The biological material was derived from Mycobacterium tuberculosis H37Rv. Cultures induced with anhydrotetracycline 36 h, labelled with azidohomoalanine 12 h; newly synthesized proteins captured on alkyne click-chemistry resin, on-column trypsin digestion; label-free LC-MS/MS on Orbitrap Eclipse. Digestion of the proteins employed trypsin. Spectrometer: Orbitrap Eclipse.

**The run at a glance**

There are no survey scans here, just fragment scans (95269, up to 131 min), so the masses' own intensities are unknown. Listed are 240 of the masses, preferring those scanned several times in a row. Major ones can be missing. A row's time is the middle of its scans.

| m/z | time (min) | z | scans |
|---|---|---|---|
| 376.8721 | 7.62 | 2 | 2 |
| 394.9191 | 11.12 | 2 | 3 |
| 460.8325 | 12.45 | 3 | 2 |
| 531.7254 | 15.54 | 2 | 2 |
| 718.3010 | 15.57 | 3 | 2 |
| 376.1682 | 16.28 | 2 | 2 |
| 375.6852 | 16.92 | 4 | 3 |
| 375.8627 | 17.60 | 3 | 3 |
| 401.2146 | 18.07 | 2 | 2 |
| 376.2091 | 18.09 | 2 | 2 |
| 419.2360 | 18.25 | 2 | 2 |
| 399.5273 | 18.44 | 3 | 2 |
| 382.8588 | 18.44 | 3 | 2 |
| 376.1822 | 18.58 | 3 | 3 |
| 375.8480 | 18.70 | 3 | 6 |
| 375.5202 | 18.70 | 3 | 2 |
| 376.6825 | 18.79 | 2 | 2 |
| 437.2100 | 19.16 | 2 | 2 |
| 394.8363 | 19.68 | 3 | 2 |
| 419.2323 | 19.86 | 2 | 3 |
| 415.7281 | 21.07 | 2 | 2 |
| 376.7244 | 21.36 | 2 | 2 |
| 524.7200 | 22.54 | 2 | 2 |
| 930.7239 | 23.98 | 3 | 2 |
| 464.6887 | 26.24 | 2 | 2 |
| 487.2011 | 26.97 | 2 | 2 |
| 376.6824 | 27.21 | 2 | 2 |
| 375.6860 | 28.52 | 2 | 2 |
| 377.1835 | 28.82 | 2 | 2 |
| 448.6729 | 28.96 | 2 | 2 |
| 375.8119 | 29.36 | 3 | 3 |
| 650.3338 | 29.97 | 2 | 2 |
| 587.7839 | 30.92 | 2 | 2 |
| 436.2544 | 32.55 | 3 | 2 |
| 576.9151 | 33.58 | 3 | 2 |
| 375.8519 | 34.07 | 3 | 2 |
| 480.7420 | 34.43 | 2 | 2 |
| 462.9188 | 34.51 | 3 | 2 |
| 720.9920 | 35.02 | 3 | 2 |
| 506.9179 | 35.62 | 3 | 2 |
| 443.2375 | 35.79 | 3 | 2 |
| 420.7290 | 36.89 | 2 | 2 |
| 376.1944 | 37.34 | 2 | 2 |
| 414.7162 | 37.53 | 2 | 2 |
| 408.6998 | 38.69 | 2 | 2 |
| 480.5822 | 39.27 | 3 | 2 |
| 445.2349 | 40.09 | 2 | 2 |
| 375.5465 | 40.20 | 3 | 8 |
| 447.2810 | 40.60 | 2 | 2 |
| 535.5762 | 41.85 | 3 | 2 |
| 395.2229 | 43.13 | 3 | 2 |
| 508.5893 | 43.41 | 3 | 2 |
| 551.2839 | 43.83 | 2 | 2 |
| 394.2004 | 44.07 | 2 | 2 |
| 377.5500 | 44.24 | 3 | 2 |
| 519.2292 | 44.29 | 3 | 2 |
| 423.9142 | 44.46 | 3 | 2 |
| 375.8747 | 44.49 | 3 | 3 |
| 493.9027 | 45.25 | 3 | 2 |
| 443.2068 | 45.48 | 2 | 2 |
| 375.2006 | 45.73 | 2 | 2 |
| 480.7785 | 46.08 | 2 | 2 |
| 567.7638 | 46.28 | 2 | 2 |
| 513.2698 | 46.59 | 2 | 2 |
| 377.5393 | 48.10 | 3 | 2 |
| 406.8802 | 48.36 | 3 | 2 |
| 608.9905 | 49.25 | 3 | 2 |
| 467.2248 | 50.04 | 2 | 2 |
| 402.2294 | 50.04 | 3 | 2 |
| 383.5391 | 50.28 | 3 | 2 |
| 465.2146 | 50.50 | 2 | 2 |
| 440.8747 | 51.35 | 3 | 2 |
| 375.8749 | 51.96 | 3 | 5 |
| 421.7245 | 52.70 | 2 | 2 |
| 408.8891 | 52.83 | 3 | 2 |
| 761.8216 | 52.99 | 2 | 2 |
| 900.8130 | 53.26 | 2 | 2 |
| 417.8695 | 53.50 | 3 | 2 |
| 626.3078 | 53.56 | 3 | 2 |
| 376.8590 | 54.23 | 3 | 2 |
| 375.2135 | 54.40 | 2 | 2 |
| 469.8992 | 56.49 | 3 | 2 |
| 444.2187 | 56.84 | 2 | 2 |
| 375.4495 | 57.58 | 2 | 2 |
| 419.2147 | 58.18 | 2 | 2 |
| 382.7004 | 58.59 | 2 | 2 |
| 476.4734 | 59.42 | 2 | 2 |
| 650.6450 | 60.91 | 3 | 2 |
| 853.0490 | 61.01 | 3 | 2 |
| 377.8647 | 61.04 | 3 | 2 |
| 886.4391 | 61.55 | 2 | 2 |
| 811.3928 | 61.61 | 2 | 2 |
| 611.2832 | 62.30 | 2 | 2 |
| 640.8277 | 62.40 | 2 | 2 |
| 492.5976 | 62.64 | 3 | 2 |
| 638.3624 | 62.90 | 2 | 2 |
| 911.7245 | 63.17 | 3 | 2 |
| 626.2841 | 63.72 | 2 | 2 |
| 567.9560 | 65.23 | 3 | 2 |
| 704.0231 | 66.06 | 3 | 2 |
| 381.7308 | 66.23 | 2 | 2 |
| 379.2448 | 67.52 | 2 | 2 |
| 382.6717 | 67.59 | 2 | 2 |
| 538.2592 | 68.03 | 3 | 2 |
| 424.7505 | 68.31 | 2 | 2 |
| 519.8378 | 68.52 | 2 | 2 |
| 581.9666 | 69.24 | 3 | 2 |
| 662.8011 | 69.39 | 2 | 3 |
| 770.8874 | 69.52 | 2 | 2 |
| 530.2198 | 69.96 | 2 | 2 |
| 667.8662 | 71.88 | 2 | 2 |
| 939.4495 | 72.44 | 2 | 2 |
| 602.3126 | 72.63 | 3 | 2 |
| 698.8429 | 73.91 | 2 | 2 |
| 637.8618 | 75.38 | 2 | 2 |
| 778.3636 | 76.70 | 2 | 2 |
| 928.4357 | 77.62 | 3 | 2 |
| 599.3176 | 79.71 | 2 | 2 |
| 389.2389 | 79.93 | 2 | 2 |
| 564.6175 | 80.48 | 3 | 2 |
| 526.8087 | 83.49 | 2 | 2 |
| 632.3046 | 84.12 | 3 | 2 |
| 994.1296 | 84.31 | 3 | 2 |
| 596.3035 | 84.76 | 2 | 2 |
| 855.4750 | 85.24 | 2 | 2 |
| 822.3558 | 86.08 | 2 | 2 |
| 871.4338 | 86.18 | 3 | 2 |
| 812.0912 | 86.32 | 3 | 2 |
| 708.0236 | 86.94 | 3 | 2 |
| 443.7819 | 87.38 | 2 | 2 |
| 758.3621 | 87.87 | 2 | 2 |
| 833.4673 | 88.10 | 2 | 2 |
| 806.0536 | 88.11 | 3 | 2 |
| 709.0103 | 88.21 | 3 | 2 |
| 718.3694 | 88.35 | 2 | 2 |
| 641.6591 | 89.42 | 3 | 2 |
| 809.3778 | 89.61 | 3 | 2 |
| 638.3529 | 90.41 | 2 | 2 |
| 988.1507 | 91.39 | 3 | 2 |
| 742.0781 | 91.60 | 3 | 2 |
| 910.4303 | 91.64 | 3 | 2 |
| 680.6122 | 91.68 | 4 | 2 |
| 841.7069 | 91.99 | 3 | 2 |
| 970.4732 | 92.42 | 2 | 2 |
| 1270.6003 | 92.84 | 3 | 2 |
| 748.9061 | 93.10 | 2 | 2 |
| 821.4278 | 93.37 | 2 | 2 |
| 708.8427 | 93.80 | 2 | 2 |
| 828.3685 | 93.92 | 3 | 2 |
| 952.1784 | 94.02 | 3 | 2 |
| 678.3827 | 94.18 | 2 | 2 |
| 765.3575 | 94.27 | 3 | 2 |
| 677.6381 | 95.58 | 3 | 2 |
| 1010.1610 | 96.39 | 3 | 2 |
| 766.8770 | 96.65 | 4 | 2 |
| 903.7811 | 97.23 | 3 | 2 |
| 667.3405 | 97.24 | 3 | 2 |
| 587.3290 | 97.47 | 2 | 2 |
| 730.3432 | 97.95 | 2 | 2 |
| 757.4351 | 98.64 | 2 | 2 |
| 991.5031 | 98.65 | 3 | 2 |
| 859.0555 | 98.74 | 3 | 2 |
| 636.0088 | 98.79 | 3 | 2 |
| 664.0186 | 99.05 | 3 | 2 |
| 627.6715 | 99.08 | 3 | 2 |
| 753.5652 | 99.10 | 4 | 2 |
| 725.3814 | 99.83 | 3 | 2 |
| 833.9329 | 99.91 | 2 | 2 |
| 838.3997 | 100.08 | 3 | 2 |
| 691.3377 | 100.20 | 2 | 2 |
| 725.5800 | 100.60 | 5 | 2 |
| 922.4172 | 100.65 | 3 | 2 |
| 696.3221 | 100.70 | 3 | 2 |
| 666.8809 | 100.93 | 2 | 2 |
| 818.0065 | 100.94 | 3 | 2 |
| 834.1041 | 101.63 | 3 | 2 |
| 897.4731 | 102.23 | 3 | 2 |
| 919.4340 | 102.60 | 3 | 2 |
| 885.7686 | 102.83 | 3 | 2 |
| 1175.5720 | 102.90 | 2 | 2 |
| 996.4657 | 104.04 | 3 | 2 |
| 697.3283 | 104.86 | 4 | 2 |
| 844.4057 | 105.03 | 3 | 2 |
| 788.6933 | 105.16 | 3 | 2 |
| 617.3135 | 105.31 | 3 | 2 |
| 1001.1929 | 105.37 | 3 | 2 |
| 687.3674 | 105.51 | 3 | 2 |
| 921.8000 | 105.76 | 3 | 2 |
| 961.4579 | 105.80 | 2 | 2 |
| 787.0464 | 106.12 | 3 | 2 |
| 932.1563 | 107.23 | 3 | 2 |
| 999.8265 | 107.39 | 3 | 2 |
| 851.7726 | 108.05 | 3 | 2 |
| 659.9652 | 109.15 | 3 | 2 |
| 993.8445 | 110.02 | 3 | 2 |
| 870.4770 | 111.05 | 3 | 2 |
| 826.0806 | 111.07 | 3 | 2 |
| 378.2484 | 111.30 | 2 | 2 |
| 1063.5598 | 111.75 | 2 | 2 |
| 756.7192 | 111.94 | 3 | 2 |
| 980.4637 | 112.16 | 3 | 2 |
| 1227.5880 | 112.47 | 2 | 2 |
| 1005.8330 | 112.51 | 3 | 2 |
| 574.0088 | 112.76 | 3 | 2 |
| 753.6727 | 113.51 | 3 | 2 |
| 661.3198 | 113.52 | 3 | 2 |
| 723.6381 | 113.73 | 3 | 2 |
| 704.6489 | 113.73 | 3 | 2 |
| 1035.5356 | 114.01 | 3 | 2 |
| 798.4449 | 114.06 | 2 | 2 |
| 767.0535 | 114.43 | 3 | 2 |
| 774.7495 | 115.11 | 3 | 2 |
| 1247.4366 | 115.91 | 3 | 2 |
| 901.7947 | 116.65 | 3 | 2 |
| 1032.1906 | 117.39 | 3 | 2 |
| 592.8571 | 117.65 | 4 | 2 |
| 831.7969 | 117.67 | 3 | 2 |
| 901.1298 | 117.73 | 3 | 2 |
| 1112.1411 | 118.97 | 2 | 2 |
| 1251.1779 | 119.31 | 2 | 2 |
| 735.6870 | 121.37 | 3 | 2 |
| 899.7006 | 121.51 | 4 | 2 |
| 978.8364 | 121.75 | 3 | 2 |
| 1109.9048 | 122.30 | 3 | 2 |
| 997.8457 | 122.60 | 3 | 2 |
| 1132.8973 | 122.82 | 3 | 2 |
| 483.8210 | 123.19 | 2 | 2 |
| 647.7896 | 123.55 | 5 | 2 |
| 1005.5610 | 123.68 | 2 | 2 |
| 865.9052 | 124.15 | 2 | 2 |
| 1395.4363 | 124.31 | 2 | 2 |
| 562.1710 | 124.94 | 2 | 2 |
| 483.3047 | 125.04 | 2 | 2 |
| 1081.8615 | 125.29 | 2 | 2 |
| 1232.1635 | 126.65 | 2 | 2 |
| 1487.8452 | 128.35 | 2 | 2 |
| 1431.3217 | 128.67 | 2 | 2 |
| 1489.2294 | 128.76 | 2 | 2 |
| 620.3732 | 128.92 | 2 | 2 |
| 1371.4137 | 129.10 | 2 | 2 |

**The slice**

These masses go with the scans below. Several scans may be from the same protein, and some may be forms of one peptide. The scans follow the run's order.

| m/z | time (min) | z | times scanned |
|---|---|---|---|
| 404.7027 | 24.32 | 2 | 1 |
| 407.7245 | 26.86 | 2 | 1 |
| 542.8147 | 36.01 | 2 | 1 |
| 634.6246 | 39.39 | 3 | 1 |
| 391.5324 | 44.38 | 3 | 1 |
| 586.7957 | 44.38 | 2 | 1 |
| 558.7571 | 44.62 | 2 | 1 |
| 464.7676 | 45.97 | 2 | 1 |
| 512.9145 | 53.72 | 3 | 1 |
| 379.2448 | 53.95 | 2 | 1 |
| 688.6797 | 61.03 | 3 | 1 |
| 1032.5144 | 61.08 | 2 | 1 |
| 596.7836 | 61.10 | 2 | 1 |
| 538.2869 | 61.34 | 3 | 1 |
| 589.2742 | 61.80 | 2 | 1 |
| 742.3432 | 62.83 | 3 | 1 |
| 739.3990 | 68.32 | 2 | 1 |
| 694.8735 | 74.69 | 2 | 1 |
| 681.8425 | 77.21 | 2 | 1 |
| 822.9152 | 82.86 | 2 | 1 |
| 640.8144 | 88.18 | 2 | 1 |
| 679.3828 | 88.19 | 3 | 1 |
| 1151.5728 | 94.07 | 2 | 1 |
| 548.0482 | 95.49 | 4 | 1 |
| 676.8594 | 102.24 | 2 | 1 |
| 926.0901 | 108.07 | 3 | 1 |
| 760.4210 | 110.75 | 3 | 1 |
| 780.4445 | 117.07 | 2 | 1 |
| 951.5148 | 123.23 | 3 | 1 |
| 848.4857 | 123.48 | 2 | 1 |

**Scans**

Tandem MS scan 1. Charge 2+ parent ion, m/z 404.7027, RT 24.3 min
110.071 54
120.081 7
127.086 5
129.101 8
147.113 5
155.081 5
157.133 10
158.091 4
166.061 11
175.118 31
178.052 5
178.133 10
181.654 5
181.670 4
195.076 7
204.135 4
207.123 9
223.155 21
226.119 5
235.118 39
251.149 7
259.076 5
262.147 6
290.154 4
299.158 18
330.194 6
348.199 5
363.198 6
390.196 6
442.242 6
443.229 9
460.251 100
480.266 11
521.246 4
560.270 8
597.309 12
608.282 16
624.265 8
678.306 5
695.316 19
Call: LSSSQMR
ID confidence: high
Peaks accounted for: 158.09 = y1-NH3, 175.12 = y1, 521.25 = y4, 608.28 = y5, 695.32 = y6

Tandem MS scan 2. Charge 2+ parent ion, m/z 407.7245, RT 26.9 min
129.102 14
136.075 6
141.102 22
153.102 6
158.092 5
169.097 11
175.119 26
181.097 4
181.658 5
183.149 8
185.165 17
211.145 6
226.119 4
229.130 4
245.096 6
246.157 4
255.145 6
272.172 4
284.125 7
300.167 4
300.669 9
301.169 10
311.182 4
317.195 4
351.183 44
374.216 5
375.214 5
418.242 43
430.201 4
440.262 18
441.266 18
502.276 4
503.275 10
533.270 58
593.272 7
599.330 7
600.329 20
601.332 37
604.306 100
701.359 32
Call: LPADTAAR
ID confidence: very high
Peaks accounted for: 141.10 = int PA-CO, 158.09 = y1-NH3, 169.10 = int PA, 175.12 = y1, 183.15 = a2, 211.15 = b2, 229.13 = y2-NH3, 246.16 = y2, 284.13 = int PAD, 300.17 = y3-NH3, 317.20 = y3, 351.18 = y7^2, 418.24 = y4, 533.27 = y5, 604.31 = y6, 701.36 = y7

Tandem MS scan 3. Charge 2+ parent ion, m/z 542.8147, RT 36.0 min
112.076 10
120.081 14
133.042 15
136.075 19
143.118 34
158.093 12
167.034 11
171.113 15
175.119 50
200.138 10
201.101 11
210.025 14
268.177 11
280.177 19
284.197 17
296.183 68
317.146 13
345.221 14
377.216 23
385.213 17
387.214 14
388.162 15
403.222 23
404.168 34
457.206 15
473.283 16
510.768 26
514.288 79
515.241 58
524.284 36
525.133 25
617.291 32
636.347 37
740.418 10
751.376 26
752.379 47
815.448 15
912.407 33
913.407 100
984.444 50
Call: LRDAVNAVAR
ID confidence: high
Peaks accounted for: 158.09 = y1-NH3, 175.12 = y1, 345.22 = y3, 385.21 = b3, 740.42 = b7, 815.45 = y8

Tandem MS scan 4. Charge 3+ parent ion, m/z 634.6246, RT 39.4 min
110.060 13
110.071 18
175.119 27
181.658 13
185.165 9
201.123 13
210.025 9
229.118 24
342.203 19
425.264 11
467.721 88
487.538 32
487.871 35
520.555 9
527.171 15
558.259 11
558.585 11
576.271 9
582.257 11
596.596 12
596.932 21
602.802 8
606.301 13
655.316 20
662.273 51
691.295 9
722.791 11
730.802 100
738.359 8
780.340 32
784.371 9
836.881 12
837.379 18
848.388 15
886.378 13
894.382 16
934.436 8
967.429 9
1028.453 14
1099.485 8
Call: IDLVHC[+57.0215]NDSRDEAGSGR selected as M+1
ID confidence: very high
Peaks accounted for: 110.07 = imm. H, 175.12 = y1, 201.12 = a2, 229.12 = b2, 342.20 = b3, 467.72 = y9^2, 520.56 = y14^3, 527.17 = int HC[+57.0215]ND, 558.26 = y6-H2O, 576.27 = y6, 582.26 = y11^2, 596.60 = y16^3, 596.93 = y16^3 13C, 662.27 = y12^2, 691.30 = y7, 730.80 = y13^2, 738.36 = b6, 780.34 = y14^2, 836.88 = y15^2, 837.38 = y15^2 13C, 894.38 = y16^2, 934.44 = y9, 967.43 = b8

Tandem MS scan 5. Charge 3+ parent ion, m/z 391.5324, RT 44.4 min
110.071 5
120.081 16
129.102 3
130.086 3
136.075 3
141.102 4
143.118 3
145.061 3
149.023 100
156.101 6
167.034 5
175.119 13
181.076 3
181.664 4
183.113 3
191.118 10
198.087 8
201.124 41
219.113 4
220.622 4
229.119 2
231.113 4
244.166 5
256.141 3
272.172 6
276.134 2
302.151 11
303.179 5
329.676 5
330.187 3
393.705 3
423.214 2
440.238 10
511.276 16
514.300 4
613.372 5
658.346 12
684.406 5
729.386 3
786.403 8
Call: DIASGAFAHQR
ID confidence: very high
Peaks accounted for: 110.07 = imm. H, 120.08 = imm. F, 145.06 = int SG, 175.12 = y1, 191.12 = int AF-CO, 201.12 = a2, 219.11 = int AF, 220.62 = y3^2, 229.12 = b2, 256.14 = y4^2, 276.13 = int GAF, 303.18 = y2, 329.68 = y5^2, 393.71 = y7^2, 423.21 = y3-NH3, 440.24 = y3, 511.28 = y4, 658.35 = y5, 729.39 = y6, 786.40 = y7

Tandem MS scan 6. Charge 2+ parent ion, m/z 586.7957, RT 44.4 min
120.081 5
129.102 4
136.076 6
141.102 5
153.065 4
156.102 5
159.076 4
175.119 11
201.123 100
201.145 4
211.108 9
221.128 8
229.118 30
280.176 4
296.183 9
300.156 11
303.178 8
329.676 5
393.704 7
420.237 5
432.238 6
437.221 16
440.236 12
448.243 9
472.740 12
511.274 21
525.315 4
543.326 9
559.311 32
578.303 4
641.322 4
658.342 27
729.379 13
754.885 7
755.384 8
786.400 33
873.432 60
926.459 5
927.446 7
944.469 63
The same neutral mass as scan 5, in a different charge state and at about the same time. Recurring here: that scan's y2, y3, y4, y5, y5^2, y6, y7 and y7^2.
Call: DIASGAFAHQR
ID confidence: very high
Peaks accounted for: 120.08 = imm. F, 159.08 = int AS, 175.12 = y1, 201.12 = a2, 211.11 = b2-H2O, 229.12 = b2, 300.16 = b3, 303.18 = y2, 329.68 = y5^2, 393.70 = y7^2, 437.22 = y8^2, 440.24 = y3, 472.74 = y9^2, 511.27 = y4, 641.32 = y5-NH3, 658.34 = y5, 729.38 = y6, 786.40 = y7, 873.43 = y8, 926.46 = y9-H2O, 927.45 = y9-NH3, 944.47 = y9

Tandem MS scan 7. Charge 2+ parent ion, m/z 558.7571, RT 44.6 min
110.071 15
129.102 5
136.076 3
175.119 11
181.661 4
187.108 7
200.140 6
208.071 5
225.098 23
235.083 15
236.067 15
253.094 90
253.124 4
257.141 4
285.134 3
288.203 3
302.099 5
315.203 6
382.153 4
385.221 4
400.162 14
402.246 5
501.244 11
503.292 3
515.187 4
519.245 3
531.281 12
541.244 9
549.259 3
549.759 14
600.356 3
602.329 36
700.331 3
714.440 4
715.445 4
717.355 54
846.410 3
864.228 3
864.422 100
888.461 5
Call: DHFDAENLR
ID confidence: very high
Peaks accounted for: 110.07 = imm. H, 175.12 = y1, 225.10 = a2, 235.08 = b2-H2O, 253.09 = b2, 257.14 = y4-H2O^2, 285.13 = int HF, 288.20 = y2, 382.15 = b3-H2O, 385.22 = y3-NH3, 400.16 = b3, 402.25 = y3, 501.24 = y8^2, 515.19 = b4, 602.33 = y5, 700.33 = y6-NH3, 717.36 = y6, 846.41 = y7-H2O, 864.42 = y7

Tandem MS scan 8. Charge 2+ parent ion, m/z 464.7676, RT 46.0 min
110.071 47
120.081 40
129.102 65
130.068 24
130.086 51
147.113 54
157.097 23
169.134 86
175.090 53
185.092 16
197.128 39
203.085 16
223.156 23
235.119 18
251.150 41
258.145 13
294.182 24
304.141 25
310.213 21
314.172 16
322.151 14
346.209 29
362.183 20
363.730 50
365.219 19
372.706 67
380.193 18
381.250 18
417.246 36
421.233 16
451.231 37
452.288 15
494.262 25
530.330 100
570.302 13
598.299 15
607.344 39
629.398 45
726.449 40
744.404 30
Call: MAPVLAAQK
ID confidence: very high
Peaks accounted for: 129.10 = y1-H2O, 130.09 = y1-NH3, 147.11 = y1, 175.09 = a2, 203.09 = b2, 258.15 = y2-NH3, 310.21 = int PVL, 346.21 = y3, 363.73 = y7^2, 381.25 = int APVL, 417.25 = y4, 452.29 = int PVLAA, 530.33 = y5, 629.40 = y6, 726.45 = y7
Probably co-isolated: SPHLEAFK (2+, m/z 464.75): 185.09 = b2, 294.18 = y2, 322.15 = b3, 365.22 = y3, 494.26 = y4, 607.34 = y5, 744.40 = y6

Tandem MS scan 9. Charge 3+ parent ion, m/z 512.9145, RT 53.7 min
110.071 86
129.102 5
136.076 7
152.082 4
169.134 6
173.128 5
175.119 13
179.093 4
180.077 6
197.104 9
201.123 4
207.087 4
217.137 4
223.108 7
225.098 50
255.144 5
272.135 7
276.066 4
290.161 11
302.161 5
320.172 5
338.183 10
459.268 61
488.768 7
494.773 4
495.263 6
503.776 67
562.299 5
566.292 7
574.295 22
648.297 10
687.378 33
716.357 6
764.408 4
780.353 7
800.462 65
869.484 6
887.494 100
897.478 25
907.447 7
Call: AAVC[+57.0215]DIC[+57.0215]GKGPGFGK
ID confidence: low
Peaks accounted for: 129.10 = y1-H2O, 562.30 = y6, 648.30 = y12^2, 907.45 = y9
Probably co-isolated: HSLIDGINR (2+, m/z 512.78): 175.12 = y1, 225.10 = b2, 338.18 = b3, 459.27 = y4, 566.29 = b5, 574.30 = y5, 687.38 = y6, 800.46 = y7, 887.49 = y8

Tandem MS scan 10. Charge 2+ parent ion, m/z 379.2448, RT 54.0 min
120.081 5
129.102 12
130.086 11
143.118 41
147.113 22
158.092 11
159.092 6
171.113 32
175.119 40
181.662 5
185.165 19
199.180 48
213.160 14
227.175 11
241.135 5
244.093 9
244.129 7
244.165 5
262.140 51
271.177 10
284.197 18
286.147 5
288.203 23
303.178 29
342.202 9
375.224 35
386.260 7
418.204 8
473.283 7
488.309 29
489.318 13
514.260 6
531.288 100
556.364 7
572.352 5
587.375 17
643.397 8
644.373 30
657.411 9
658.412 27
Call: VAVLLDK
ID confidence: very high
Peaks accounted for: 129.10 = y1-H2O, 130.09 = y1-NH3, 143.12 = a2, 147.11 = y1, 171.11 = b2, 244.13 = y2-H2O, 262.14 = y2, 284.20 = int AVL, 342.20 = int LLD, 375.22 = y3, 488.31 = y4, 587.38 = y5, 658.41 = y6

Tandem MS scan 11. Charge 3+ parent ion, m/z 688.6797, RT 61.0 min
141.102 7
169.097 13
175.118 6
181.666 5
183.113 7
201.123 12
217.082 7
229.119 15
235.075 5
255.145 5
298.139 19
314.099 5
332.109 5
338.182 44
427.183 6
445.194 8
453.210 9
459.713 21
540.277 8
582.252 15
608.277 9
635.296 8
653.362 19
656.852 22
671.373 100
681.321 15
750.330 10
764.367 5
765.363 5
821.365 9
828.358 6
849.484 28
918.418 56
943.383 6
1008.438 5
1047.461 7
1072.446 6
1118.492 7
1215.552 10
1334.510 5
Call: LPTAQAAPVPAEPADTETER
ID confidence: high
Peaks accounted for: 175.12 = y1, 298.14 = int PAE, 459.71 = y8^2, 540.28 = int PTAQAA, 608.28 = y11^2, 635.30 = y5, 653.36 = b7, 750.33 = y6, 821.37 = y7, 849.48 = b9, 918.42 = y8, 1047.46 = y9, 1118.49 = y10, 1215.55 = y11

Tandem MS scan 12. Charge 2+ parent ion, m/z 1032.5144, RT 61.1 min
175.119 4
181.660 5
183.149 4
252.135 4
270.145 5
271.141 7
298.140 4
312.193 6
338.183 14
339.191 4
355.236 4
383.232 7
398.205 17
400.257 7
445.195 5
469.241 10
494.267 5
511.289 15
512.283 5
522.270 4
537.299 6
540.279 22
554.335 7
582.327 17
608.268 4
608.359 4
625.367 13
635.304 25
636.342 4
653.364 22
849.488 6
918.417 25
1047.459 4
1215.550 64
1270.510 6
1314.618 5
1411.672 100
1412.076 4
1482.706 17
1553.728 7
The same neutral mass as scan 11, at another charge and at about the same time. Shared peaks include scan 11's b7, b9, y1, y5, y8, y9 and y11.
Call: LPTAQAAPVPAEPADTETER
ID confidence: very high
Peaks accounted for: 175.12 = y1, 183.15 = a2, 252.14 = int PTA-H2O, 270.15 = int PTA, 271.14 = int AQA, 298.14 = int PAE, 312.19 = b3, 355.24 = a4, 383.23 = b4, 398.21 = int PTAQ, 469.24 = int PTAQA, 494.27 = b5-NH3, 511.29 = b5, 540.28 = int PTAQAA, 582.33 = b6, 625.37 = a7, 635.30 = y5, 636.34 = b7-NH3, 653.36 = b7, 849.49 = b9, 918.42 = y8, 1047.46 = y9, 1215.55 = y11, 1314.62 = y12, 1411.67 = y13, 1482.71 = y14, 1553.73 = y15

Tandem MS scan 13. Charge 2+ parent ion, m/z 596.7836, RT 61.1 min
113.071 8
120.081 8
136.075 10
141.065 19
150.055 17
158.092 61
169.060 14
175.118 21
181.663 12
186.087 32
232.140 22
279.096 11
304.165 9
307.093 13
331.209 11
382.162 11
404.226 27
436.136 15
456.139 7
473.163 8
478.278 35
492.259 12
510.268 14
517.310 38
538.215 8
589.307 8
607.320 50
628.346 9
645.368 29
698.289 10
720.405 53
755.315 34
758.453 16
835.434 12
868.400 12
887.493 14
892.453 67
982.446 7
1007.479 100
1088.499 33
Call: NADGDIEFVGR
ID confidence: very high
Peaks accounted for: 120.08 = imm. F, 158.09 = a2, 169.06 = b2-NH3, 175.12 = y1, 186.09 = b2, 232.14 = y2, 304.17 = y5^2, 331.21 = y3, 456.14 = b5-NH3, 473.16 = b5, 478.28 = y4, 589.31 = y5-H2O, 607.32 = y5, 720.41 = y6, 835.43 = y7, 892.45 = y8, 1007.48 = y9

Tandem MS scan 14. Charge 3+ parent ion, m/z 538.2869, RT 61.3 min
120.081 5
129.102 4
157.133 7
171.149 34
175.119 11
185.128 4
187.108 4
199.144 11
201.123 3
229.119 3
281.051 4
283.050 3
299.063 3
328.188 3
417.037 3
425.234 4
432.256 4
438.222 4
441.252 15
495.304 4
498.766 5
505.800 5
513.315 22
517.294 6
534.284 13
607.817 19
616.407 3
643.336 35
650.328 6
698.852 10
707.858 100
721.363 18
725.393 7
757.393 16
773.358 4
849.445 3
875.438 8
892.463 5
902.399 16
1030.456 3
Call: VVEAFADRPDQPLR
ID confidence: very high
Peaks accounted for: 120.08 = imm. F, 171.15 = a2, 175.12 = y1, 199.14 = b2, 201.12 = int VE-CO, 229.12 = int VE, 328.19 = b3, 441.25 = y7^2, 495.30 = y4-H2O, 498.77 = y8^2, 513.32 = y4, 534.28 = y9^2, 607.82 = y10^2, 643.34 = y11^2, 698.85 = y12-H2O^2, 707.86 = y12^2, 725.39 = y6, 757.39 = y13^2

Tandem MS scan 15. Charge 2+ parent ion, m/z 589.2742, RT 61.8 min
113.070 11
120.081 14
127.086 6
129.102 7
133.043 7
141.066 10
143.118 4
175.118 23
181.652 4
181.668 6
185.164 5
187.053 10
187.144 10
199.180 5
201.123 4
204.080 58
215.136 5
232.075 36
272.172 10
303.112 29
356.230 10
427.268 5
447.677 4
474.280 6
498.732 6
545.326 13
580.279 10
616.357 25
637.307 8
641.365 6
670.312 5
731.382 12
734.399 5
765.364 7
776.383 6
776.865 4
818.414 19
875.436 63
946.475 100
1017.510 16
Call: C[+57.0215]AAGSDAAWLR
ID confidence: very high
Peaks accounted for: 133.04 = a1, 175.12 = y1, 204.08 = a2, 232.08 = b2, 303.11 = b3, 474.28 = y3, 616.36 = y5, 731.38 = y6, 818.41 = y7, 875.44 = y8, 946.48 = y9, 1017.51 = y10

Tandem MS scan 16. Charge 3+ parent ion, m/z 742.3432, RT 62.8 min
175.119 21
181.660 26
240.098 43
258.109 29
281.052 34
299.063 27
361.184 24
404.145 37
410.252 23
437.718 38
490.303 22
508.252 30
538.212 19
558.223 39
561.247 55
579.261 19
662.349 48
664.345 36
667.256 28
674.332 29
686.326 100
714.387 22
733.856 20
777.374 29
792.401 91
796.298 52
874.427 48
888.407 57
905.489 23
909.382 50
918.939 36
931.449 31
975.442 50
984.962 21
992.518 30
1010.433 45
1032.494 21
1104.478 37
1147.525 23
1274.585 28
Call: EQMPQDHVIDTGPDGDTTLR
ID confidence: very high
Peaks accounted for: 175.12 = y1, 240.10 = b2-H2O, 258.11 = b2, 437.72 = y8^2, 490.30 = y4, 662.35 = y6, 777.37 = y7, 874.43 = y8, 918.94 = y17^2, 931.45 = y9, 1032.49 = y10, 1147.53 = y11

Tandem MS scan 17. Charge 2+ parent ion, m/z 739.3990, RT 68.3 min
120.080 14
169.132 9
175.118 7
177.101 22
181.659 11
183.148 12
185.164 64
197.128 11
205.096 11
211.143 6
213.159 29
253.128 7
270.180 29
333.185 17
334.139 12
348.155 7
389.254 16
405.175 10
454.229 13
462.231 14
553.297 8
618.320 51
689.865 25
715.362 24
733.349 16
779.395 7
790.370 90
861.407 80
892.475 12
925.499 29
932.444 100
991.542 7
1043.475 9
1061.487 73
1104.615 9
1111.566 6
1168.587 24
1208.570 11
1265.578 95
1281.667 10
Call: VPIGGEPLPGEVADK
ID confidence: very high
Peaks accounted for: 169.13 = a2, 197.13 = b2, 553.30 = b6, 689.87 = y14^2, 715.36 = y7, 925.50 = y9, 1111.57 = y11, 1168.59 = y12, 1281.67 = y13
Probably co-isolated: LVGFEAAGDGVETGR (2+, m/z 739.37): 175.12 = y1, 213.16 = b2, 270.18 = b3, 462.23 = y4, 618.32 = y6, 733.35 = y7, 790.37 = y8, 861.41 = y9, 932.44 = y10, 1061.49 = y11, 1265.58 = y13

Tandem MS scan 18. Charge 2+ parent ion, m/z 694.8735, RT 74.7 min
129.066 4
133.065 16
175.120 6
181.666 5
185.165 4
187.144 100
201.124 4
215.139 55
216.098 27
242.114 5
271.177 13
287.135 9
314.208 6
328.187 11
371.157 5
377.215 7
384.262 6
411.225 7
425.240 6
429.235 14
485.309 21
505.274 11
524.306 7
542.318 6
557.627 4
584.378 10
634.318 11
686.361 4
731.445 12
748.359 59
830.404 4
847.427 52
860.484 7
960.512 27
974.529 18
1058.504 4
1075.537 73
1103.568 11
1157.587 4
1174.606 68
Call: TLVDLVNEQTTR
ID confidence: very high
Peaks accounted for: 175.12 = y1, 187.14 = a2, 215.14 = b2, 314.21 = b3, 328.19 = int LVD, 377.22 = y3, 411.23 = b4-H2O, 429.24 = b4, 505.27 = y4, 524.31 = b5-H2O, 542.32 = b5, 634.32 = y5, 686.36 = parent-NH3^2, 748.36 = y6, 830.40 = y7-NH3, 847.43 = y7, 960.51 = y8, 1058.50 = y9-NH3, 1075.54 = y9, 1157.59 = y10-NH3, 1174.61 = y10

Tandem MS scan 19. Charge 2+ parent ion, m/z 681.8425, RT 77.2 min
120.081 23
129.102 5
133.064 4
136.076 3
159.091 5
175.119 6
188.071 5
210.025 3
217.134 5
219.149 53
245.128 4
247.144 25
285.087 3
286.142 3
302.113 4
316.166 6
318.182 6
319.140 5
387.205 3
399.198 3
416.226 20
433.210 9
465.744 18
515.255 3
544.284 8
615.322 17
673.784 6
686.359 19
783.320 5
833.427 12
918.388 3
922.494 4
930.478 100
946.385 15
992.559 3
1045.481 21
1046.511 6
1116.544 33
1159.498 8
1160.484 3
Call: FVADPFAAQPGSR
ID confidence: very high
Peaks accounted for: 120.08 = imm. F, 175.12 = y1, 217.13 = int PF-CO, 219.15 = a2, 245.13 = int PF, 247.14 = b2, 286.14 = int VAD, 316.17 = int PFA, 318.18 = b3, 387.21 = int PFAA, 399.20 = y4-NH3, 416.23 = y4, 433.21 = b4, 465.74 = y9^2, 544.28 = y5, 615.32 = y6, 686.36 = y7, 833.43 = y8, 930.48 = y9, 1116.54 = y11

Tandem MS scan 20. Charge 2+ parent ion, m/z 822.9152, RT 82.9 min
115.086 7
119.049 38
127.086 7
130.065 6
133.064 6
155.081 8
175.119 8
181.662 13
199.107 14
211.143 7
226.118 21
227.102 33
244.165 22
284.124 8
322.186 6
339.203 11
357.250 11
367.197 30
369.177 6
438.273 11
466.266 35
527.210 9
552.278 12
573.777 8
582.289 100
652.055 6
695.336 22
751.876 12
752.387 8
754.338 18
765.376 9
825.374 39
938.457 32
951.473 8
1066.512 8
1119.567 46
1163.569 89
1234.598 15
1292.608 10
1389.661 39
Call: AALPEPQIASDTEFR
ID confidence: very high
Peaks accounted for: 115.09 = a2, 175.12 = y1, 199.11 = int PE-CO, 211.14 = int LP, 226.12 = int PQ, 227.10 = int PE, 322.19 = y2, 339.20 = int PQI, 552.28 = y4, 573.78 = y10-NH3^2, 582.29 = y10^2, 695.34 = y12^2, 751.88 = y13^2, 754.34 = y6, 825.37 = y7, 938.46 = y8, 1066.51 = y9, 1163.57 = y10, 1292.61 = y11, 1389.66 = y12

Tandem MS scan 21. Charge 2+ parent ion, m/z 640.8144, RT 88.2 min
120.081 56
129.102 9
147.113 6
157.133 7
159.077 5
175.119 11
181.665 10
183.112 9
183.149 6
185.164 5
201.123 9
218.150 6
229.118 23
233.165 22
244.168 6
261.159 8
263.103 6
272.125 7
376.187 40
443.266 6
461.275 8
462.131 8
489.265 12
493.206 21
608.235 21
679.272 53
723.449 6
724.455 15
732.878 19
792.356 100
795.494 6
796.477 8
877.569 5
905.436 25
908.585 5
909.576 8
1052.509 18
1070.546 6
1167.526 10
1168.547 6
Call: LDFILADC[+57.0215]DAK
ID confidence: very high
Peaks accounted for: 120.08 = imm. F, 129.10 = y1-H2O, 147.11 = y1, 201.12 = a2, 218.15 = y2, 229.12 = b2, 233.17 = int FI-CO, 261.16 = int FI, 263.10 = int DF, 376.19 = b3, 461.28 = a4, 462.13 = int ADC[+57.0215]D, 489.27 = b4, 493.21 = y4, 608.24 = y5, 679.27 = y6, 792.36 = y7, 905.44 = y8, 1052.51 = y9, 1167.53 = y10

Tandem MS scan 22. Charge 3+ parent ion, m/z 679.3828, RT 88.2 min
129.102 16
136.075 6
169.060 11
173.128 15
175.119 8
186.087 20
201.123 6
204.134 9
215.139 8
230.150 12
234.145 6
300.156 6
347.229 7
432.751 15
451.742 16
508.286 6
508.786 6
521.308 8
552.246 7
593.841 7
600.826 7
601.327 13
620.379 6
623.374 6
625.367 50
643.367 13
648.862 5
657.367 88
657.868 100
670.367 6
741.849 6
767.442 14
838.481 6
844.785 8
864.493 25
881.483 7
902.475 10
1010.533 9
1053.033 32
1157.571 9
Call: EIGGVPHQIIQPPAEVPVR
ID confidence: low
Peaks accounted for: 175.12 = y1, 215.14 = a2, 300.16 = b3, 432.75 = y8^2, 767.44 = y7, 864.49 = y8

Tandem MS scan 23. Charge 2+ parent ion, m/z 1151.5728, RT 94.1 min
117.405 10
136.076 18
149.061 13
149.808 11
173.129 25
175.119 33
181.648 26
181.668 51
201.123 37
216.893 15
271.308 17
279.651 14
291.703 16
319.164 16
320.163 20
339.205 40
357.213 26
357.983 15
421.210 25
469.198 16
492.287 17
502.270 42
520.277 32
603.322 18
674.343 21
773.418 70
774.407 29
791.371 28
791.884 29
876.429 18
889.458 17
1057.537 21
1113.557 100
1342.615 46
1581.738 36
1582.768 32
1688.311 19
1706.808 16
Call: SLVGYVTPAAGGDGPADVGVDLDR selected as M+1
ID confidence: high
Peaks accounted for: 136.08 = imm. Y, 173.13 = a2, 175.12 = y1, 201.12 = b2, 320.16 = int VGY, 339.21 = b4-H2O, 357.21 = b4, 421.21 = int GYVT, 502.27 = b5-H2O, 520.28 = b5, 674.34 = y6, 773.42 = y7, 791.37 = y17^2, 1113.56 = y11, 1342.62 = y14, 1581.74 = y17

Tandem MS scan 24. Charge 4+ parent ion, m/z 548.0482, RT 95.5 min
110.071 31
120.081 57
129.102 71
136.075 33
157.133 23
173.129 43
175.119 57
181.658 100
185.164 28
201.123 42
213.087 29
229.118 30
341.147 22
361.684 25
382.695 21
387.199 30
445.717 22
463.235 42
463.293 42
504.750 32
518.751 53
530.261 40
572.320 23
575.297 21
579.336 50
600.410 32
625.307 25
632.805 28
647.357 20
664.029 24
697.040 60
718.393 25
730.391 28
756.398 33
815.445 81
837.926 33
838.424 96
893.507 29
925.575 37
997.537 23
Call: DRHANLGSGQIDPDLLVAAVK
ID confidence: high
Peaks accounted for: 110.07 = imm. H, 129.10 = y1-H2O, 382.70 = b7^2, 445.72 = b9-H2O^2, 463.29 = y9^2, 518.75 = b10^2, 575.30 = b11^2, 600.41 = y6, 632.81 = b12^2, 925.58 = y9

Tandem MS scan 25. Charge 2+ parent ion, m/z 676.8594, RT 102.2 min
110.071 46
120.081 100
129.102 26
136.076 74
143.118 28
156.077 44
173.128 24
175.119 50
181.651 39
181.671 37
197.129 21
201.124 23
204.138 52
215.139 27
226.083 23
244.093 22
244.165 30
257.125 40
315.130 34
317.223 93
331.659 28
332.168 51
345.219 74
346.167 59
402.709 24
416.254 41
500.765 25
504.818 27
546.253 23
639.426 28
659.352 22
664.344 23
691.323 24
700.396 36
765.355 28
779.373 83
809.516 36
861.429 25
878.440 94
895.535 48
Call: not identified

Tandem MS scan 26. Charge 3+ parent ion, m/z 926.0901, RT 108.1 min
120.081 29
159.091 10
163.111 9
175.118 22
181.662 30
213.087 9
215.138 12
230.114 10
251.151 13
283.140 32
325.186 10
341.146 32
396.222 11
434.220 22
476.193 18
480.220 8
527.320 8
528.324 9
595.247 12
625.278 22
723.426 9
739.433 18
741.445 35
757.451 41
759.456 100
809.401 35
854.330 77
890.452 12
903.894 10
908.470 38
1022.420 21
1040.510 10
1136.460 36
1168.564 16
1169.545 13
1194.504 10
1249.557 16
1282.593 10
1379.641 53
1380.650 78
Call: HLNDDGSDPANIFPDQMVFLDQMR selected as M+1
ID confidence: very high
Peaks accounted for: 120.08 = imm. F, 175.12 = y1, 213.09 = int DP, 251.15 = b2, 283.14 = int PAN, 341.15 = int PDQ, 396.22 = int PANI, 434.22 = y3, 476.19 = b9^2, 480.22 = b4, 595.25 = b5, 625.28 = b12^2, 809.40 = y6, 854.33 = b8, 890.45 = y7-H2O, 908.47 = y7, 1022.42 = b10, 1136.46 = b11, 1249.56 = b12, 1282.59 = y10, 1379.64 = y11, 1380.65 = y11 13C

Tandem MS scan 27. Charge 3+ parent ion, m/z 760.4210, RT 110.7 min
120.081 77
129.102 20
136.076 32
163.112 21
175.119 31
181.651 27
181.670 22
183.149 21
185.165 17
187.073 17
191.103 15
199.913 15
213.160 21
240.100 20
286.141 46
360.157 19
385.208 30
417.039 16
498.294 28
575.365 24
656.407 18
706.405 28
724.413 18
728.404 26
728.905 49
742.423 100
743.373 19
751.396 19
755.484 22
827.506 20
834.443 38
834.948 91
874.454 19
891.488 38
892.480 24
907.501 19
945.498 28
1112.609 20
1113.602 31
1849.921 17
Call: DAVVLLPDFPVPDLRNELQK selected as M+1
ID confidence: high
Peaks accounted for: 120.08 = imm. F, 129.10 = y1-H2O, 187.07 = b2, 286.14 = b3, 360.16 = int PDF, 385.21 = b4, 498.29 = b5, 728.40 = y12^2, 728.91 = y12^2 13C, 834.44 = y14^2, 834.95 = y14^2 13C, 1112.61 = y9

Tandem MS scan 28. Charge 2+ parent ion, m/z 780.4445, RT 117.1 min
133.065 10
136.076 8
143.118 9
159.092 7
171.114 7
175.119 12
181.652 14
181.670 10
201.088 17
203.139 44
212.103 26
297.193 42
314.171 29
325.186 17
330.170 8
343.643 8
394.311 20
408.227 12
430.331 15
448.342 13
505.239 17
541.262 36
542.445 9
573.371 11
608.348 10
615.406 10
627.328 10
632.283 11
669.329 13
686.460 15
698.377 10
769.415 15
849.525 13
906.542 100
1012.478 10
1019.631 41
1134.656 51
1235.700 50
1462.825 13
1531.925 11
Call: PGGLTDIGYLTALLR
ID confidence: very high
Peaks accounted for: 136.08 = imm. Y, 143.12 = int GL-CO, 171.11 = int GL, 175.12 = y1, 212.10 = b3, 297.19 = a4, 325.19 = b4, 408.23 = b5-H2O, 541.26 = b6, 573.37 = y5, 686.46 = y6, 849.53 = y7, 906.54 = y8, 1019.63 = y9, 1134.66 = y10, 1235.70 = y11, 1462.83 = y14

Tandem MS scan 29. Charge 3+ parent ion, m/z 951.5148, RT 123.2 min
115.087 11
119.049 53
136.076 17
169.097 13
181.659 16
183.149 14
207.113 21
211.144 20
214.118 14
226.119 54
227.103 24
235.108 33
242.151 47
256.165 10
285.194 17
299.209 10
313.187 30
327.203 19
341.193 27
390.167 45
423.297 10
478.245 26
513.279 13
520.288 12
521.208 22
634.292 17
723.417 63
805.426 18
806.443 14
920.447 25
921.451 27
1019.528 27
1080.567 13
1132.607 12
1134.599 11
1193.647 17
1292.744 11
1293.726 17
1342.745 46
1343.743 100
Call: VAAALPEYMLPAAYVVLDEIPITAHGK
ID confidence: high
Peaks accounted for: 136.08 = imm. Y, 214.12 = int AAA, 242.15 = b3, 256.17 = int AAL, 285.19 = a4, 313.19 = b4, 327.20 = int AAAL, 341.19 = y3, 390.17 = int PEY, 513.28 = y5, 520.29 = int PITAH, 521.21 = int PEYM, 634.29 = int PEYML, 723.42 = y7, 1080.57 = y10, 1193.65 = y11
Probably co-isolated: YAVPQPLLVDIVDTMAR (2+, m/z 951.01): 235.11 = b2, 478.25 = y4, 805.43 = y7, 920.45 = y8, 1019.53 = y9, 1132.61 = y10, 1342.75 = y12

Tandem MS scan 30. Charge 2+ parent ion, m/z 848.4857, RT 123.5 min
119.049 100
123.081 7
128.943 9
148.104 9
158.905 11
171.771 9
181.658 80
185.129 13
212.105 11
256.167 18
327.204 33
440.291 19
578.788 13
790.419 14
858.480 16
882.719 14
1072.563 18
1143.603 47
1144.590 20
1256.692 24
Call: ALAAILADVLEVGEVGR
ID confidence: high
Peaks accounted for: 185.13 = b2, 256.17 = b3, 327.20 = b4, 440.29 = b5, 858.48 = y8, 1072.56 = y10, 1143.60 = y11, 1256.69 = y12

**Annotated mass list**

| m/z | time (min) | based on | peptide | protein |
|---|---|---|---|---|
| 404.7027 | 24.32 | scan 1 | LSSSQMR | Peptide synthetase (Q7D791) |
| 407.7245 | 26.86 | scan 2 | LPADTAAR | Peptide synthetase (Q7D791) |
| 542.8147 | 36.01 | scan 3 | LRDAVNAVAR | Peptide synthetase (Q7D791) |
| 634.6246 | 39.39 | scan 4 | IDLVHC[+57.0215]NDSRDEAGSGR selected as M+1 | end |
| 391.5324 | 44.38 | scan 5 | DIASGAFAHQR | Peptide synthetase (Q7D791) |
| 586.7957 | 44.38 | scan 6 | DIASGAFAHQR | Peptide synthetase (Q7D791) |
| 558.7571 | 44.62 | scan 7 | DHFDAENLR | Rv3818 |
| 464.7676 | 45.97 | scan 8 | MAPVLAAQK | Rv3818 |
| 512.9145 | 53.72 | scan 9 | AAVC[+57.0215]DIC[+57.0215]GKGPGFGK (uncertain) | rpmB3, if the peptide is right |
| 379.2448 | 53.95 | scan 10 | VAVLLDK | Peptide synthetase (Q7D791) |
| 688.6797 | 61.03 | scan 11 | LPTAQAAPVPAEPADTETER | Peptide synthetase (Q7D791) |
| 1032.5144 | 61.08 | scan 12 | LPTAQAAPVPAEPADTETER | Peptide synthetase (Q7D791) |
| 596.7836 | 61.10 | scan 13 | NADGDIEFVGR | Peptide synthetase (Q7D791) |
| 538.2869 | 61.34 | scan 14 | VVEAFADRPDQPLR | Peptide synthetase (Q7D791) |
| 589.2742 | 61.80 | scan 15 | C[+57.0215]AAGSDAAWLR | Peptide synthetase (Q7D791) |
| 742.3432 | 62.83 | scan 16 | EQMPQDHVIDTGPDGDTTLR | Peptide synthetase (Q7D791) |
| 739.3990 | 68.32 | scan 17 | VPIGGEPLPGEVADK | Peptide synthetase (Q7D791) |
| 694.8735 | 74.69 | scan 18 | TLVDLVNEQTTR | Peptide synthetase (Q7D791) |
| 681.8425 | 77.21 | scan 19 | FVADPFAAQPGSR | Peptide synthetase (Q7D791) |
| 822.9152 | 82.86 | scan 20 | AALPEPQIASDTEFR | Peptide synthetase (Q7D791) |
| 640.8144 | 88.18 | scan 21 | LDFILADC[+57.0215]DAK | Peptide synthetase (Q7D791) |
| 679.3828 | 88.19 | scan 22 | EIGGVPHQIIQPPAEVPVR (uncertain) | Peptide synthetase (Q7D791), if the peptide is right |
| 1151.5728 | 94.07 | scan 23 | SLVGYVTPAAGGDGPADVGVDLDR selected as M+1 | Peptide synthetase (Q7D791) |
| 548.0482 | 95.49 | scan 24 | DRHANLGSGQIDPDLLVAAVK | end |
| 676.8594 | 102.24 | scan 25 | not assigned | - |
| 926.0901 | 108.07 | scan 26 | HLNDDGSDPANIFPDQMVFLDQMR selected as M+1 | Rv3818 |
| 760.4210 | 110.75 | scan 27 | DAVVLLPDFPVPDLRNELQK selected as M+1 | Rv3818 |
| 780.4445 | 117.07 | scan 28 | PGGLTDIGYLTALLR | Peptide synthetase (Q7D791) |
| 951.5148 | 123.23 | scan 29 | VAAALPEYMLPAAYVVLDEIPITAHGK | Peptide synthetase (Q7D791) |
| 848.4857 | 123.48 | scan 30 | ALAAILADVLEVGEVGR | Peptide synthetase (Q7D791) |

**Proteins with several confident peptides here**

- Scans 1, 2, 3, 5, 6, 10, 11, 12, 13, 14, 15, 16, 17, 18, 19, 20, 21, 23, 28, 29 and 30: 19 peptides of Peptide synthetase (MT2448, Q7D791). These scans cover residues 136-145, 315-322, 400-410, 545-556, 597-603, 633-643, 747-761, 793-807, 915-925, 968-991, 996-1022, 1026-1040, 1135-1141, 1211-1221, 1481-1500, 1550-1563, 1629-1641 and 1666-1702 of its 1787 residues. Scan 22 may belong here too.
- Scans 4 and 24: 2 peptides of Probable endonuclease 4 (end, P9WQ13). These scans cover residues 187-224 of its 252 residues.
- Scans 7, 8, 26 and 27: 4 peptides of Putative Rieske 2Fe-2S iron-sulfur protein Rv3818 (Rv3818, P9WH21). These scans cover residues 62-70, 76-95, 236-259 and 313-321 of its 516 residues.